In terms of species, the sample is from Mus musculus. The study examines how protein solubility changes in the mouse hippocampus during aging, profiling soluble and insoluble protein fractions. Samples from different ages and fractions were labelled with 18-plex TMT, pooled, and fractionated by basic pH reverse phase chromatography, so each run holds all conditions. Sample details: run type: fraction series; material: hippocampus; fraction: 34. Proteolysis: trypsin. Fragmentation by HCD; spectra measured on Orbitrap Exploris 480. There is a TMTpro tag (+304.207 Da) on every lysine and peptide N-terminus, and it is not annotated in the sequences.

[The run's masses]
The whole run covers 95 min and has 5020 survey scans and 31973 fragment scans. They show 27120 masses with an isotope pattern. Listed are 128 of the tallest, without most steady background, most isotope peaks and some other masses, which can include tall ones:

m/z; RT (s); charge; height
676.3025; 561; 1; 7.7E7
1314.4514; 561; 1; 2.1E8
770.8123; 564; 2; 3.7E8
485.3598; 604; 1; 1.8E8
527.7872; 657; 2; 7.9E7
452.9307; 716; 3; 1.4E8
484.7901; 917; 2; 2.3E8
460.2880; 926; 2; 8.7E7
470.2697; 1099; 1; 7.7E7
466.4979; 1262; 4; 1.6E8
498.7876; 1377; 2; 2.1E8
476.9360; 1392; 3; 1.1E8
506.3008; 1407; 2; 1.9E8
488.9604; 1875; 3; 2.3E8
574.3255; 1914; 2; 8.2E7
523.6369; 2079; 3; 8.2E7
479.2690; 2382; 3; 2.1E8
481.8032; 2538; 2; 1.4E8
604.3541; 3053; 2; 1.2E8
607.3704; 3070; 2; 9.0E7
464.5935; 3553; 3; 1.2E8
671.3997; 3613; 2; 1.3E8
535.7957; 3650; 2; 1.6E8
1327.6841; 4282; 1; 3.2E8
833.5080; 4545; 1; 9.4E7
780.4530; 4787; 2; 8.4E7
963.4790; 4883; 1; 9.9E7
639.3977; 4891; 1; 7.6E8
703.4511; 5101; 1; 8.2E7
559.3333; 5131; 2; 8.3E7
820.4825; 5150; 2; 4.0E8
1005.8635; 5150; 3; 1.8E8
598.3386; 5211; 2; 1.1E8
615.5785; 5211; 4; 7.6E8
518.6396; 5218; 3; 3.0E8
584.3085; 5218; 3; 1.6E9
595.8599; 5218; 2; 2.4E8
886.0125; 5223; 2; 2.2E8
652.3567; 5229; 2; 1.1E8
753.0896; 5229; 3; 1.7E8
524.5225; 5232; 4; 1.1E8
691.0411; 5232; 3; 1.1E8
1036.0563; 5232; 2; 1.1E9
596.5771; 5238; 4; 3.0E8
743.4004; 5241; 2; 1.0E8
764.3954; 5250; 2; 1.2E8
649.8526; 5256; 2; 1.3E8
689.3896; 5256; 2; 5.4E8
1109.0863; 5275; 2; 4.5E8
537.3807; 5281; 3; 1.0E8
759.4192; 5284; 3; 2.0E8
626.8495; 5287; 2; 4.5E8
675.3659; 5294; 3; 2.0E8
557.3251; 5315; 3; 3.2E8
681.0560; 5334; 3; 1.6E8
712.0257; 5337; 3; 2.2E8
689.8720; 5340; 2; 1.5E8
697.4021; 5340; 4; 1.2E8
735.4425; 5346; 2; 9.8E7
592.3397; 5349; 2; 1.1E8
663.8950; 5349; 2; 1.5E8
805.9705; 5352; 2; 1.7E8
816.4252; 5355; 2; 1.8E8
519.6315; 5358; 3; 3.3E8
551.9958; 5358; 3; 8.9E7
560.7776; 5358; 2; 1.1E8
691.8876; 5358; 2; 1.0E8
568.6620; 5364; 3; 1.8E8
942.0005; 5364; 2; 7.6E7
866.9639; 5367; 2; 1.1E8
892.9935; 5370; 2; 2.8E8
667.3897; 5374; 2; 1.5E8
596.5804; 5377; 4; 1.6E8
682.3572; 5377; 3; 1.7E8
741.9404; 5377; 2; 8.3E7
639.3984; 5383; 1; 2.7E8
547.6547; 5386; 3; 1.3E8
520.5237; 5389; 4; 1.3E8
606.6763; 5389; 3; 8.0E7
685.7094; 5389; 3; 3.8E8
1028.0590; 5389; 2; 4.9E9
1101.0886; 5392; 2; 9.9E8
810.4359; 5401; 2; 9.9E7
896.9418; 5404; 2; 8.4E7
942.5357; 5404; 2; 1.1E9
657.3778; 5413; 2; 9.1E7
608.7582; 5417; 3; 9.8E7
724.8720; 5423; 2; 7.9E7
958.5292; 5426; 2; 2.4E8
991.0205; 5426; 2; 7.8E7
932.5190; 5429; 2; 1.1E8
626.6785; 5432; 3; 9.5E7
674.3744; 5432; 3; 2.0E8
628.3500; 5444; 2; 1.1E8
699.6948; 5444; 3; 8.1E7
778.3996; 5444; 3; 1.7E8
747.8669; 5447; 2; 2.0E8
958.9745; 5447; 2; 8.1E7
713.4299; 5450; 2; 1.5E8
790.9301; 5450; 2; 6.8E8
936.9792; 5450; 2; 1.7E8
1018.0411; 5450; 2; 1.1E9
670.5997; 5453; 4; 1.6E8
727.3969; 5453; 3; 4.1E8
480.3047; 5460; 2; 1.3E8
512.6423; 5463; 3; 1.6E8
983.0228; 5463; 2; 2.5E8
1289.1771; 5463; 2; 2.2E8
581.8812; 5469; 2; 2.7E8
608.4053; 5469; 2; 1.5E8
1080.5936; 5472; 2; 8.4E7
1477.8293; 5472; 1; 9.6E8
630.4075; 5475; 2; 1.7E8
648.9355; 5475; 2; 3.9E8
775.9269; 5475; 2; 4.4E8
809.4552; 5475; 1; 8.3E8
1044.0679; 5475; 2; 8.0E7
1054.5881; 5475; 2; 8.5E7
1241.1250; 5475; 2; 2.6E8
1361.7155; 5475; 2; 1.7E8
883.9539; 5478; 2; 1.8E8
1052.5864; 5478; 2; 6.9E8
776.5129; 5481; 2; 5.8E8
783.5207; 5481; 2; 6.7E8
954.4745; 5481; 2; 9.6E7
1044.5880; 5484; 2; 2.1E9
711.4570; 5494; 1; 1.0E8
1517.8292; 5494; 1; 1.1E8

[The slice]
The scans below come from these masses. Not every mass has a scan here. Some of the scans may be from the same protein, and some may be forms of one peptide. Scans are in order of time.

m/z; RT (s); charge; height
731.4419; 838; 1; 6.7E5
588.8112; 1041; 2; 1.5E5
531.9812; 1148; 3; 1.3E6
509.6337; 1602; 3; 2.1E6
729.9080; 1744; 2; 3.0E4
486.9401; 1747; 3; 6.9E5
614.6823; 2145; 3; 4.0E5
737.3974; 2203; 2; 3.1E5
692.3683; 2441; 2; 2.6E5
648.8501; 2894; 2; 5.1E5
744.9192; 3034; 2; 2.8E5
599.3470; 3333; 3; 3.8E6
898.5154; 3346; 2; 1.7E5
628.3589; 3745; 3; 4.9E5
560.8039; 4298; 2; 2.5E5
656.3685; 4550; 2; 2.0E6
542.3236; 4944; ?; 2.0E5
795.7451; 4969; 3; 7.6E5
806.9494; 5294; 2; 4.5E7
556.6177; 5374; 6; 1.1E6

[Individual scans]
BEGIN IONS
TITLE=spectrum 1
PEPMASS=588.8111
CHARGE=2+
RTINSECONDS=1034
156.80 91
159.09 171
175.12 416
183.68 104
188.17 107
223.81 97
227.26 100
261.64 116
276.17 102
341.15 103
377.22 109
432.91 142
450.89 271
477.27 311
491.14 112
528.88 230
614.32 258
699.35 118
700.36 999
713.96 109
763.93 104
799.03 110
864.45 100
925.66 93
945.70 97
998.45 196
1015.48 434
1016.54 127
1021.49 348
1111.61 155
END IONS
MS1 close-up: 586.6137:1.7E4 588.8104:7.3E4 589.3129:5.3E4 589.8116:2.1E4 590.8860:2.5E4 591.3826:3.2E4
What it could be:
1. GDHWTTR: 95%
From: Eukaryotic translation initiation factor 3 subunit G (Eif3g, Q9Z1D1)
Peak identities: y5 = 700.36 | y1 = 175.12 | b2 = 477.27 | b3 = 614.32 | imm(W) = 159.09 | y3 = 377.22 | y2 = 276.17

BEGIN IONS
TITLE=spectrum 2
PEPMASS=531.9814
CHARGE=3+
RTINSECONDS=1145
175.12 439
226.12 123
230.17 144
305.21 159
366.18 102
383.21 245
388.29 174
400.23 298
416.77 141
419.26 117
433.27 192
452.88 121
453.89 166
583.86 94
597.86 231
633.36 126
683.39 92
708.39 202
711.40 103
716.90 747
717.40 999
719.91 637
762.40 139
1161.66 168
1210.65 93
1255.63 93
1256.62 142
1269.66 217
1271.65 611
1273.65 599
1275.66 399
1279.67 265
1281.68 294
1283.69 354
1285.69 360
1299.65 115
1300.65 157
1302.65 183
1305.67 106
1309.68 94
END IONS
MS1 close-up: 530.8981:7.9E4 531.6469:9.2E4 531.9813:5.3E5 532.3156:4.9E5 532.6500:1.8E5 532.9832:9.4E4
What it could be:
1. QAEEKPQR: 99%
From: Cytoskeleton-associated protein 5 (Ckap5, A2AGT5)
Peak identities: y1 = 175.12 | y3 = 400.23 | y3-NH3 = 383.21 | b5^2 = 597.86 | b1 = 433.27 | y7 = 1161.66 | whole tag = 305.21 | y4^2 = 416.77 | b4 = 762.40 | b3 = 633.36

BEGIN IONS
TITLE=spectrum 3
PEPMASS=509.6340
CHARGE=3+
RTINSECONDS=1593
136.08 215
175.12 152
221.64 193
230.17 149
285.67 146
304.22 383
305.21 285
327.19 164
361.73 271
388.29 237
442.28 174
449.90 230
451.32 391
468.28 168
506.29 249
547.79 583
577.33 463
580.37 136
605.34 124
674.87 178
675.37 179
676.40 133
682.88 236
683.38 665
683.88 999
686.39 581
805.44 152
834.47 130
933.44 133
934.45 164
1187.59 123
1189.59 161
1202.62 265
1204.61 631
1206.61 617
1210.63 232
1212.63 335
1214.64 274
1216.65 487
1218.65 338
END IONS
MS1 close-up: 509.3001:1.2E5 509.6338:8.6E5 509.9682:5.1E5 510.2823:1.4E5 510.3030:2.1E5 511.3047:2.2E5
What it could be:
1. SNAVEDRK: 99%
From: CUGBP Elav-like family member 2 (Celf2, Q9Z0H4)
Peak identities: b3 = 577.33 | y1 = 451.32 | y2^2 = 304.22 | whole tag = 305.21 | y3^2 = 361.73 | b2 = 506.29 | b5 = 805.44 | b4 = 676.40 | y4-NH3 = 834.47

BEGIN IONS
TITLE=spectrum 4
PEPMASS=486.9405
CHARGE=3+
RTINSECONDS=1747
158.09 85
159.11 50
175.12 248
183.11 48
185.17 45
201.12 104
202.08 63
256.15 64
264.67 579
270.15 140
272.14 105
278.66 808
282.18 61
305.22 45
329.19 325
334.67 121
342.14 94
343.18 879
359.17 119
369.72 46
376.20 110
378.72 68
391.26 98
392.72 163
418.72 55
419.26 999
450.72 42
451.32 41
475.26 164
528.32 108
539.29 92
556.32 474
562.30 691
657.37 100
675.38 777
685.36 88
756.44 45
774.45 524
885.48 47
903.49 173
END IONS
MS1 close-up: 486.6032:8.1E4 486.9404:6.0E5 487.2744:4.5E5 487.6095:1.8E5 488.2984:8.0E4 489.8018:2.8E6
What it could be:
1. NHEVLSVSNR: 99%
From: Thyrotropin-releasing hormone-degrading ectoenzyme (Trhde, Q8K093)
Peak identities: b1 = 419.26 | b3^2 = 343.18 | b2^2 = 278.66 | y6 = 675.38 | y5 = 562.30 | y7 = 774.45 | b2 = 556.32 | y6-H2O^2 = 329.19 | y1 = 175.12 | y8 = 903.49 | y4 = 475.26 | b4^2 = 392.72 | b2-NH3^2 = 270.15 | b3-NH3^2 = 334.67 | y3-NH3 = 359.17 | y3 = 376.20 | a2 = 528.32 | y2-NH3 = 272.14 | int. LS = 201.12 | a3 = 657.37 | a1 = 391.26 | b2-NH3 = 539.29 | b3 = 685.36 | y1-NH3 = 158.09 | y7-H2O^2 = 378.72 | int. SN = 202.08 | int. LS-H2O = 183.11 | y8-H2O = 885.48 | whole tag = 305.22 | y7-H2O = 756.44

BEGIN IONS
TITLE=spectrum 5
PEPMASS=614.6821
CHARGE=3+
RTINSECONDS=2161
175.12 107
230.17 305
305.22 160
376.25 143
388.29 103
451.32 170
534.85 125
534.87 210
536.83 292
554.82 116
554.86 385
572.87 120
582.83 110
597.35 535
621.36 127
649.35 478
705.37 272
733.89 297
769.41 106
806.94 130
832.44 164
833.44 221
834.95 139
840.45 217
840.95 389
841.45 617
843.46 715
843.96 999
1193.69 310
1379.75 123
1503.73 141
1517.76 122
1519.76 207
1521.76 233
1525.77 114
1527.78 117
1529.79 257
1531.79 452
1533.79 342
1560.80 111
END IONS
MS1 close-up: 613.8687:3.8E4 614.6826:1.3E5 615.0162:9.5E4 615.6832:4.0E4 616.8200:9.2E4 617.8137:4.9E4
What it could be:
1. ASGEPSVESSRK: 90%
From: Dihydropyrimidinase-related protein 2 (Dpysl2, A0AAQ4VMY7)
Peak identities: y8^2 = 597.35 | b4 = 649.35 | y8 = 1193.69 | y11^2 = 733.89 | b6 = 833.44 | y1 = 451.32 | whole tag = 305.22 | b1 = 376.25 | a4 = 621.36 | y10 = 1379.75

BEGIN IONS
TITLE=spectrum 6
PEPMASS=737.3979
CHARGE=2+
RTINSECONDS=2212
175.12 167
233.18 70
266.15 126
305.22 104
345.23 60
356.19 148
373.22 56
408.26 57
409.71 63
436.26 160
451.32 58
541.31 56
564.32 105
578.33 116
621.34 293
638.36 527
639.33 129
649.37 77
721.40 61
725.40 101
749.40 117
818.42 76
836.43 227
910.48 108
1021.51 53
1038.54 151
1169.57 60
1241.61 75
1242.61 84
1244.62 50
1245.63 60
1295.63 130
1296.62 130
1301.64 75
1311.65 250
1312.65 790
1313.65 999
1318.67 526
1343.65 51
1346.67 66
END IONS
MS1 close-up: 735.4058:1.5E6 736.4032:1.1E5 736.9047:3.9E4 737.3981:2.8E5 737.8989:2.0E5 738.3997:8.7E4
What it could be:
1. MQGQSPPAPTR: 99%
From: Cytoskeleton-associated protein 5 (Ckap5, A2AGT5)
Peak identities: y6 = 638.36 | b3 = 621.34 | b5 = 836.43 | y1 = 175.12 | b1 = 436.26 | y10 = 1038.54 | y3-NH3 = 356.19 | int. PPA = 266.15 | b4 = 749.40 | y9 = 910.48 | b2 = 564.32 | whole tag = 305.22 | y7 = 725.40 | b5-H2O = 818.42 | a4 = 721.40 | a1 = 408.26 | y5 = 541.31 | y3 = 373.22 | y10-NH3 = 1021.51

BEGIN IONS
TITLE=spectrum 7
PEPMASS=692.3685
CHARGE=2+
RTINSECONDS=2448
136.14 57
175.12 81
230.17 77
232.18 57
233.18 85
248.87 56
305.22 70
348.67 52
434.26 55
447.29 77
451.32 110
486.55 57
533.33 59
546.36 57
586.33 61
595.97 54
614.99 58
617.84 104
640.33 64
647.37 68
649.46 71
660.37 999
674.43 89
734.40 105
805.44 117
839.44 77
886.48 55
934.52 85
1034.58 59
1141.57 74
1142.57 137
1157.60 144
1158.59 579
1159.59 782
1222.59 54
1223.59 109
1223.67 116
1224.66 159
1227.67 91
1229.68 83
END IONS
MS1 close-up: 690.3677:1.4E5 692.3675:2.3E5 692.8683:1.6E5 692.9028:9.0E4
What it could be:
1. EVNSLSQM[Oxidation]R: 90%
From: Junctional cadherin 5-associated protein (Jcad, Q5DTX6)
Peak identities: precursor-CH4SO^2 = 660.37 | b4 = 734.40 | b6 = 934.52 | y1 = 175.12 | whole tag = 305.22 | b3 = 647.37 | y5-CH4SO = 586.33 | b2 = 533.33 | y8-CH4SO = 886.48 | b1 = 434.26

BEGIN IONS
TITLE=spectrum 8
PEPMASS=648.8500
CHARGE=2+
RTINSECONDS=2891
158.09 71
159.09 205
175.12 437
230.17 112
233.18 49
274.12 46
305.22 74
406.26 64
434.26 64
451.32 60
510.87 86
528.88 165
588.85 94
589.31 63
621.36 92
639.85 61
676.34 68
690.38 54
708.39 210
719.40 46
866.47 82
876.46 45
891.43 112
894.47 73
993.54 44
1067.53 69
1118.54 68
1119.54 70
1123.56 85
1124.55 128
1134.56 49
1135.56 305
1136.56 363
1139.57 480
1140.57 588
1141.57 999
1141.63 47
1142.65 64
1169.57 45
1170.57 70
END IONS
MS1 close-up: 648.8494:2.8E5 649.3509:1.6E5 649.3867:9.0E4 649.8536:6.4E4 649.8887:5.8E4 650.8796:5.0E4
What it could be:
1. TSQSWVER: 99%
From: Ran-binding protein 3 (Ranbp3, Q9CT10)
Peak identities: y1 = 175.12 | b4 = 708.39 | imm(W) = 159.09 | y7 = 891.43 | b3 = 621.36 | a5 = 866.47 | whole tag = 305.22 | b5 = 894.47 | y1-NH3 = 158.09 | y5 = 676.34 | b1 = 406.26 | y4 = 589.31 | precursor-H2O^2 = 639.85 | b4-H2O = 690.38 | b5-H2O = 876.46 | b6 = 993.54

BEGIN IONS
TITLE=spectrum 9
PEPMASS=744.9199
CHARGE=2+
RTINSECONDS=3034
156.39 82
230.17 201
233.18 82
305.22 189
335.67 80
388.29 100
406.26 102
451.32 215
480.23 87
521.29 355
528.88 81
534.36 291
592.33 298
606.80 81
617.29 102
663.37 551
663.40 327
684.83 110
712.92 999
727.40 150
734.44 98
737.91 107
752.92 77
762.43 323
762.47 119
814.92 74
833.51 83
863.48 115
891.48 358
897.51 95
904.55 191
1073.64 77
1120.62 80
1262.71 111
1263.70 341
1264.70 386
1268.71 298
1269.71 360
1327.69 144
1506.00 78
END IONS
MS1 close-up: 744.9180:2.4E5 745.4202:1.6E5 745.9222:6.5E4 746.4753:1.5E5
What it could be:
1. TDAAVEM[Oxidation]K: 99%
From: Drebrin (Dbn1, Q9QXS6)
Peak identities: precursor-CH4SO^2 = 712.92 | b4 = 663.37 | b6 = 891.48 | b2 = 521.29 | y3-CH4SO = 663.40 | b5 = 762.43 | b3 = 592.33 | y2-CH4SO = 534.36 | y1 = 451.32 | y6-CH4SO = 904.55 | whole tag = 305.22 | y3 = 727.40 | y4-CH4SO = 762.47 | a6 = 863.48 | b1 = 406.26 | a5 = 734.44 | y5 = 897.51 | y5-CH4SO = 833.51

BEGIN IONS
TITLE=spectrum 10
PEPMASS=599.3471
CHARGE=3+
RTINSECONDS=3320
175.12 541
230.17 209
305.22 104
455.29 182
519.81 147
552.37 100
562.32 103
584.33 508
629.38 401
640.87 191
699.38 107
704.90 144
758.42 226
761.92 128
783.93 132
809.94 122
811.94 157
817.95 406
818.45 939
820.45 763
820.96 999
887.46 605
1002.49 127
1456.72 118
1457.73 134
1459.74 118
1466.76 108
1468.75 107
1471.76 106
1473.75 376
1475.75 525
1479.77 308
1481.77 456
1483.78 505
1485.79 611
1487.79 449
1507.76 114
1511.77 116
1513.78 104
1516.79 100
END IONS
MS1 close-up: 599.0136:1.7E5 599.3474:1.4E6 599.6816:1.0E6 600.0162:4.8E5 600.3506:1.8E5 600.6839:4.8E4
What it could be:
1. GKDEELQNVR: 99%
From: GRIP1-associated protein 1 (Gripap1, Q8VD04)
Peak identities: y7 = 887.46 | y1 = 175.12 | b5^2 = 584.33 | y5 = 629.38 | y6 = 758.42 | b6^2 = 640.87 | b3^2 = 455.29 | b4^2 = 519.81 | b7^2 = 704.90 | b8^2 = 761.92 | y8 = 1002.49 | whole tag = 305.22

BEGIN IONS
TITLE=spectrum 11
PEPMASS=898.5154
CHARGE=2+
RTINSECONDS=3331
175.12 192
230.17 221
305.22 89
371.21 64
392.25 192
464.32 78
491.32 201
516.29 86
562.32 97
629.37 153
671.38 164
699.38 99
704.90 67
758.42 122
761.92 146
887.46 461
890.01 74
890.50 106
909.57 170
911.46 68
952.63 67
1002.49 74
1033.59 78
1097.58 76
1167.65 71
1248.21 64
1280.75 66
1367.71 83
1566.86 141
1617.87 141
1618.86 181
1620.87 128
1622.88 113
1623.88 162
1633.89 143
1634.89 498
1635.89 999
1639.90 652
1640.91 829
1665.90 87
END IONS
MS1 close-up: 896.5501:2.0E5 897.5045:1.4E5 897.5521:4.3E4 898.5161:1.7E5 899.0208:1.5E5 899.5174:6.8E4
Same neutral mass as scan 10, in a different charge state and at about the same time. Recurring here: scan 10's b7^2, b8^2, y1, y5, y6, y7 and y8.
What it could be:
1. GKDEELQNVR: 99%
From: GRIP1-associated protein 1 (Gripap1, Q8VD04)
Peak identities: y7 = 887.46 | y1 = 175.12 | b3 = 909.57 | y5 = 629.37 | b8^2 = 761.92 | y6 = 758.42 | precursor-NH3^2 iso1 = 890.50 | whole tag = 305.22 | y4 = 516.29 | y8 = 1002.49 | precursor-NH3^2 = 890.01 | b5 = 1167.65 | b7^2 = 704.90 | b6 = 1280.75 | y3-NH3 = 371.21

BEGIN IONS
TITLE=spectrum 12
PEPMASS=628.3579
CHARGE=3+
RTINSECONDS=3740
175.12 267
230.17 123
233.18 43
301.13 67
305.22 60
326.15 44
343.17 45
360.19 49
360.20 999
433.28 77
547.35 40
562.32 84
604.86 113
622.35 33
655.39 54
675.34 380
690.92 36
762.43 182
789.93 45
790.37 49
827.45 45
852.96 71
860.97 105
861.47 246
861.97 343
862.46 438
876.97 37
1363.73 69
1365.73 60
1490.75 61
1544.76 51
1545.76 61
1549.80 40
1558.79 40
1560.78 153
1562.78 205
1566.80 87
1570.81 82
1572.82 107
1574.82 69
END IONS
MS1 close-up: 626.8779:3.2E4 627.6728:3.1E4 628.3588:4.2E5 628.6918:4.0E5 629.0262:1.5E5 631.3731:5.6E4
What it could be:
1. QEVKDTVDGQR: 99%
From: GRIP1-associated protein 1 (Gripap1, Q8VD04)
Peak identities: y3 = 360.20 | y6 = 675.34 | y1 = 175.12 | b8^2 = 762.43 | b5^2 = 604.86 | b2 = 562.32 | b1 = 433.28 | whole tag = 305.22 | b6^2 = 655.39 | y7 = 790.37 | y3-NH3 = 343.17 | b4^2 = 547.35 | precursor-H2O^3 = 622.35

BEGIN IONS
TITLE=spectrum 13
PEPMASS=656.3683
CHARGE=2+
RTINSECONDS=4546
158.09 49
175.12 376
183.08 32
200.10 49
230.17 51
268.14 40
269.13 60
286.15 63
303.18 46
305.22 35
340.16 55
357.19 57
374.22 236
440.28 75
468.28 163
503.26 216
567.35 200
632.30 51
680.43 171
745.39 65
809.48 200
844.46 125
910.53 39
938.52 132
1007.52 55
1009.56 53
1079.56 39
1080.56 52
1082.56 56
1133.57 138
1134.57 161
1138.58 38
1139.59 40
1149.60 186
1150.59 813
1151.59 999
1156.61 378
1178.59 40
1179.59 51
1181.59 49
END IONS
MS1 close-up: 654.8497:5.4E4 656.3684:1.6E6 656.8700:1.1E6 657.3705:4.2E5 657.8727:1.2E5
What it could be:
1. YVLEEAQR: 99%
From: Oxysterol-binding protein-related protein 8 (Osbpl8, B9EJ86)
Peak identities: y1 = 175.12 | y3 = 374.22 | y4 = 503.26 | b4 = 809.48 | b2 = 567.35 | b3 = 680.43 | b1 = 468.28 | b5 = 938.52 | y7 = 844.46 | a1 = 440.28 | y6 = 745.39 | y2-NH3 = 286.15 | y3-NH3 = 357.19 | b6 = 1009.56 | y5 = 632.30 | y1-NH3 = 158.09 | y2 = 303.18 | a5 = 910.53 | whole tag = 305.22

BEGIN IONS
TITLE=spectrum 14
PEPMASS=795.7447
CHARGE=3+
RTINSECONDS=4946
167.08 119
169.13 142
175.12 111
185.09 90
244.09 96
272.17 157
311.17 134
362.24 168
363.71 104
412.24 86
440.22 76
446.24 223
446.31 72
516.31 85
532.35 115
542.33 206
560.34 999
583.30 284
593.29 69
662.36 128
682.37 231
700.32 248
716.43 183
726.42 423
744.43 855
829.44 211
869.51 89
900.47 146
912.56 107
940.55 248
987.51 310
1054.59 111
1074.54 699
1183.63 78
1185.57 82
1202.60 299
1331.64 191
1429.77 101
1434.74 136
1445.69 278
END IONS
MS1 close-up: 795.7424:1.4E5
What it could be:
1. GPTPSPVNEQSSAFVHSSPR: 99%
From: Junctional cadherin 5-associated protein (Jcad, Q5DTX6)
Peak identities: b3 = 560.34 | b5 = 744.43 | y10 = 1074.54 | b5-H2O = 726.42 | y9 = 987.51 | y11 = 1202.60 | y5 = 583.30 | y13 = 1445.69 | b7 = 940.55 | y6 = 682.37 | y4 = 446.24 | y7 = 829.44 | b3-H2O = 542.33 | y12 = 1331.64 | a5 = 716.43 | b1 = 362.24 | y2 = 272.17 | y8 = 900.47 | int. PVN = 311.17 | int. PS-H2O = 167.08 | a3 = 532.35 | y1 = 175.12 | b8 = 1054.59 | a7 = 912.56 | int. NE = 244.09 | int. PS = 185.09 | y11-NH3 = 1185.57 | b9 = 1183.63 | int. PVNE = 440.22 | y11-NH3^2 = 593.29

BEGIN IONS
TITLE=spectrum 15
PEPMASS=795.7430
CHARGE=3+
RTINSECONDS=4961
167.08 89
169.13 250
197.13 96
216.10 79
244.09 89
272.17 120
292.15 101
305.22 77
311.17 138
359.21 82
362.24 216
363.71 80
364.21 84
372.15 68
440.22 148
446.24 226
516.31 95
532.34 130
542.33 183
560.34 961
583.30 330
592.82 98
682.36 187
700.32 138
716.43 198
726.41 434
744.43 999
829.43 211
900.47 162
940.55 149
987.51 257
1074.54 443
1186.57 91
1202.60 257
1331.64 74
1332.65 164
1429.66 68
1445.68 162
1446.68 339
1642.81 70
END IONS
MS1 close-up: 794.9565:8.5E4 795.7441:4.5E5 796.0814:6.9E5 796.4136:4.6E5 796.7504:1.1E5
The same precursor as scan 14 and at about the same time. Shared peaks include scan 14's y6, y7, y8, y9, y10, y11, y12 and y13.
What it could be:
1. GPTPSPVNEQSSAFVHSSPR: 99%
From: Junctional cadherin 5-associated protein (Jcad, Q5DTX6)
Peak identities: b5 = 744.43 | b3 = 560.34 | y10 = 1074.54 | b5-H2O = 726.41 | y5 = 583.30 | y11 = 1202.60 | y9 = 987.51 | int. PV-CO = 169.13 | y4 = 446.24 | b1 = 362.24 | y7 = 829.43 | a5 = 716.43 | y6 = 682.36 | b3-H2O = 542.33 | y8 = 900.47 | y13 = 1445.68 | b7 = 940.55 | int. PVNE = 440.22 | int. PVN = 311.17 | a3 = 532.34 | y2 = 272.17 | y5^2 = 292.15 | int. PV = 197.13 | int. NE = 244.09 | y3 = 359.21 | int. QS = 216.10 | whole tag = 305.22 | y12 = 1331.64 | int. NEQ = 372.15

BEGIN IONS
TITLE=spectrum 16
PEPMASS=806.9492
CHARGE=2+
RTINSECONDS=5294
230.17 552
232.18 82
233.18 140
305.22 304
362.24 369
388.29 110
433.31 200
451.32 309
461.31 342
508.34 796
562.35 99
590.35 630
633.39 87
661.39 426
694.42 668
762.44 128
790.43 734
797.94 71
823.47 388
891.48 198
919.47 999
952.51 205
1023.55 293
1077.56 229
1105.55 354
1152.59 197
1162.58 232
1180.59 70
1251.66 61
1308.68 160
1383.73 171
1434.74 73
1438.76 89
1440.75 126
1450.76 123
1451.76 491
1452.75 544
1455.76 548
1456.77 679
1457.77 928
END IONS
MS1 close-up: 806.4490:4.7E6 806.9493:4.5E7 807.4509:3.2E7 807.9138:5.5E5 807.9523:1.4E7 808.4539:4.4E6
What it could be:
1. GVEAEEWGK: 99%
From: Dynamin-1-like protein (Dnm1l, Q8K1M6)
Peak identities: b6 = 919.47 | y2 = 508.34 | b5 = 790.43 | y3 = 694.42 | b3 = 590.35 | b4 = 661.39 | y4 = 823.47 | b1 = 362.24 | b7 = 1105.55 | b2 = 461.31 | y1 = 451.32 | whole tag = 305.22 | y6 = 1023.55 | b8 = 1162.58 | a7 = 1077.56 | y5 = 952.51 | a2 = 433.31 | a6 = 891.48 | y7 = 1152.59 | a5 = 762.44 | a3 = 562.35 | a4 = 633.39 | precursor-H2O^2 = 797.94 | y8 = 1251.66

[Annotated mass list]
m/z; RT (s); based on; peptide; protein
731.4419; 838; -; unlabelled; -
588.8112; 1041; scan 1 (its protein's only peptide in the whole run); GDHWTTR; Eif3g (rests on one peptide)
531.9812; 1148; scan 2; QAEEKPQR; Ckap5
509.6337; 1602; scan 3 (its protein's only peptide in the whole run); SNAVEDRK; Celf2 (rests on one peptide)
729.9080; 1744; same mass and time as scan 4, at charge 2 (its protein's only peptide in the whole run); NHEVLSVSNR; Trhde (rests on one peptide)
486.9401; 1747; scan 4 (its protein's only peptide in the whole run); NHEVLSVSNR; Trhde (rests on one peptide)
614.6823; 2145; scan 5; ASGEPSVESSRK; Dpysl2
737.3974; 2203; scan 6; MQGQSPPAPTR; Ckap5
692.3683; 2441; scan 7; EVNSLSQM[Oxidation]R; Jcad
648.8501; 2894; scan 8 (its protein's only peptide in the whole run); TSQSWVER; Ranbp3 (rests on one peptide)
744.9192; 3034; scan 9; TDAAVEM[Oxidation]K; Dbn1
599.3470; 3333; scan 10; GKDEELQNVR; Gripap1
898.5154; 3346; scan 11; GKDEELQNVR; Gripap1
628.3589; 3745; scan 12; QEVKDTVDGQR; Gripap1
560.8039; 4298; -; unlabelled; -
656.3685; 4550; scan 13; YVLEEAQR; Osbpl8
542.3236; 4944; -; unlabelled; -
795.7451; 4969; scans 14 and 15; GPTPSPVNEQSSAFVHSSPR; Jcad
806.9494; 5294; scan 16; GVEAEEWGK; Dnm1l
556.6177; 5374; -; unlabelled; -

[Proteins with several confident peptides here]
- Scans 2 and 6: 2 peptides of Cytoskeleton-associated protein 5 (Ckap5, A2AGT5). These scans cover residues 812-822 and 1434-1441 of its 2032 residues.
- Scans 7, 14 and 15: 2 peptides of Junctional cadherin 5-associated protein (Jcad, Q5DTX6). These scans cover residues 482-501 and 1231-1239 of its 1320 residues.
- Scans 10, 11 and 12: 2 peptides of GRIP1-associated protein 1 (Gripap1, Q8VD04). These scans cover residues 525-534 and 556-566 of its 806 residues.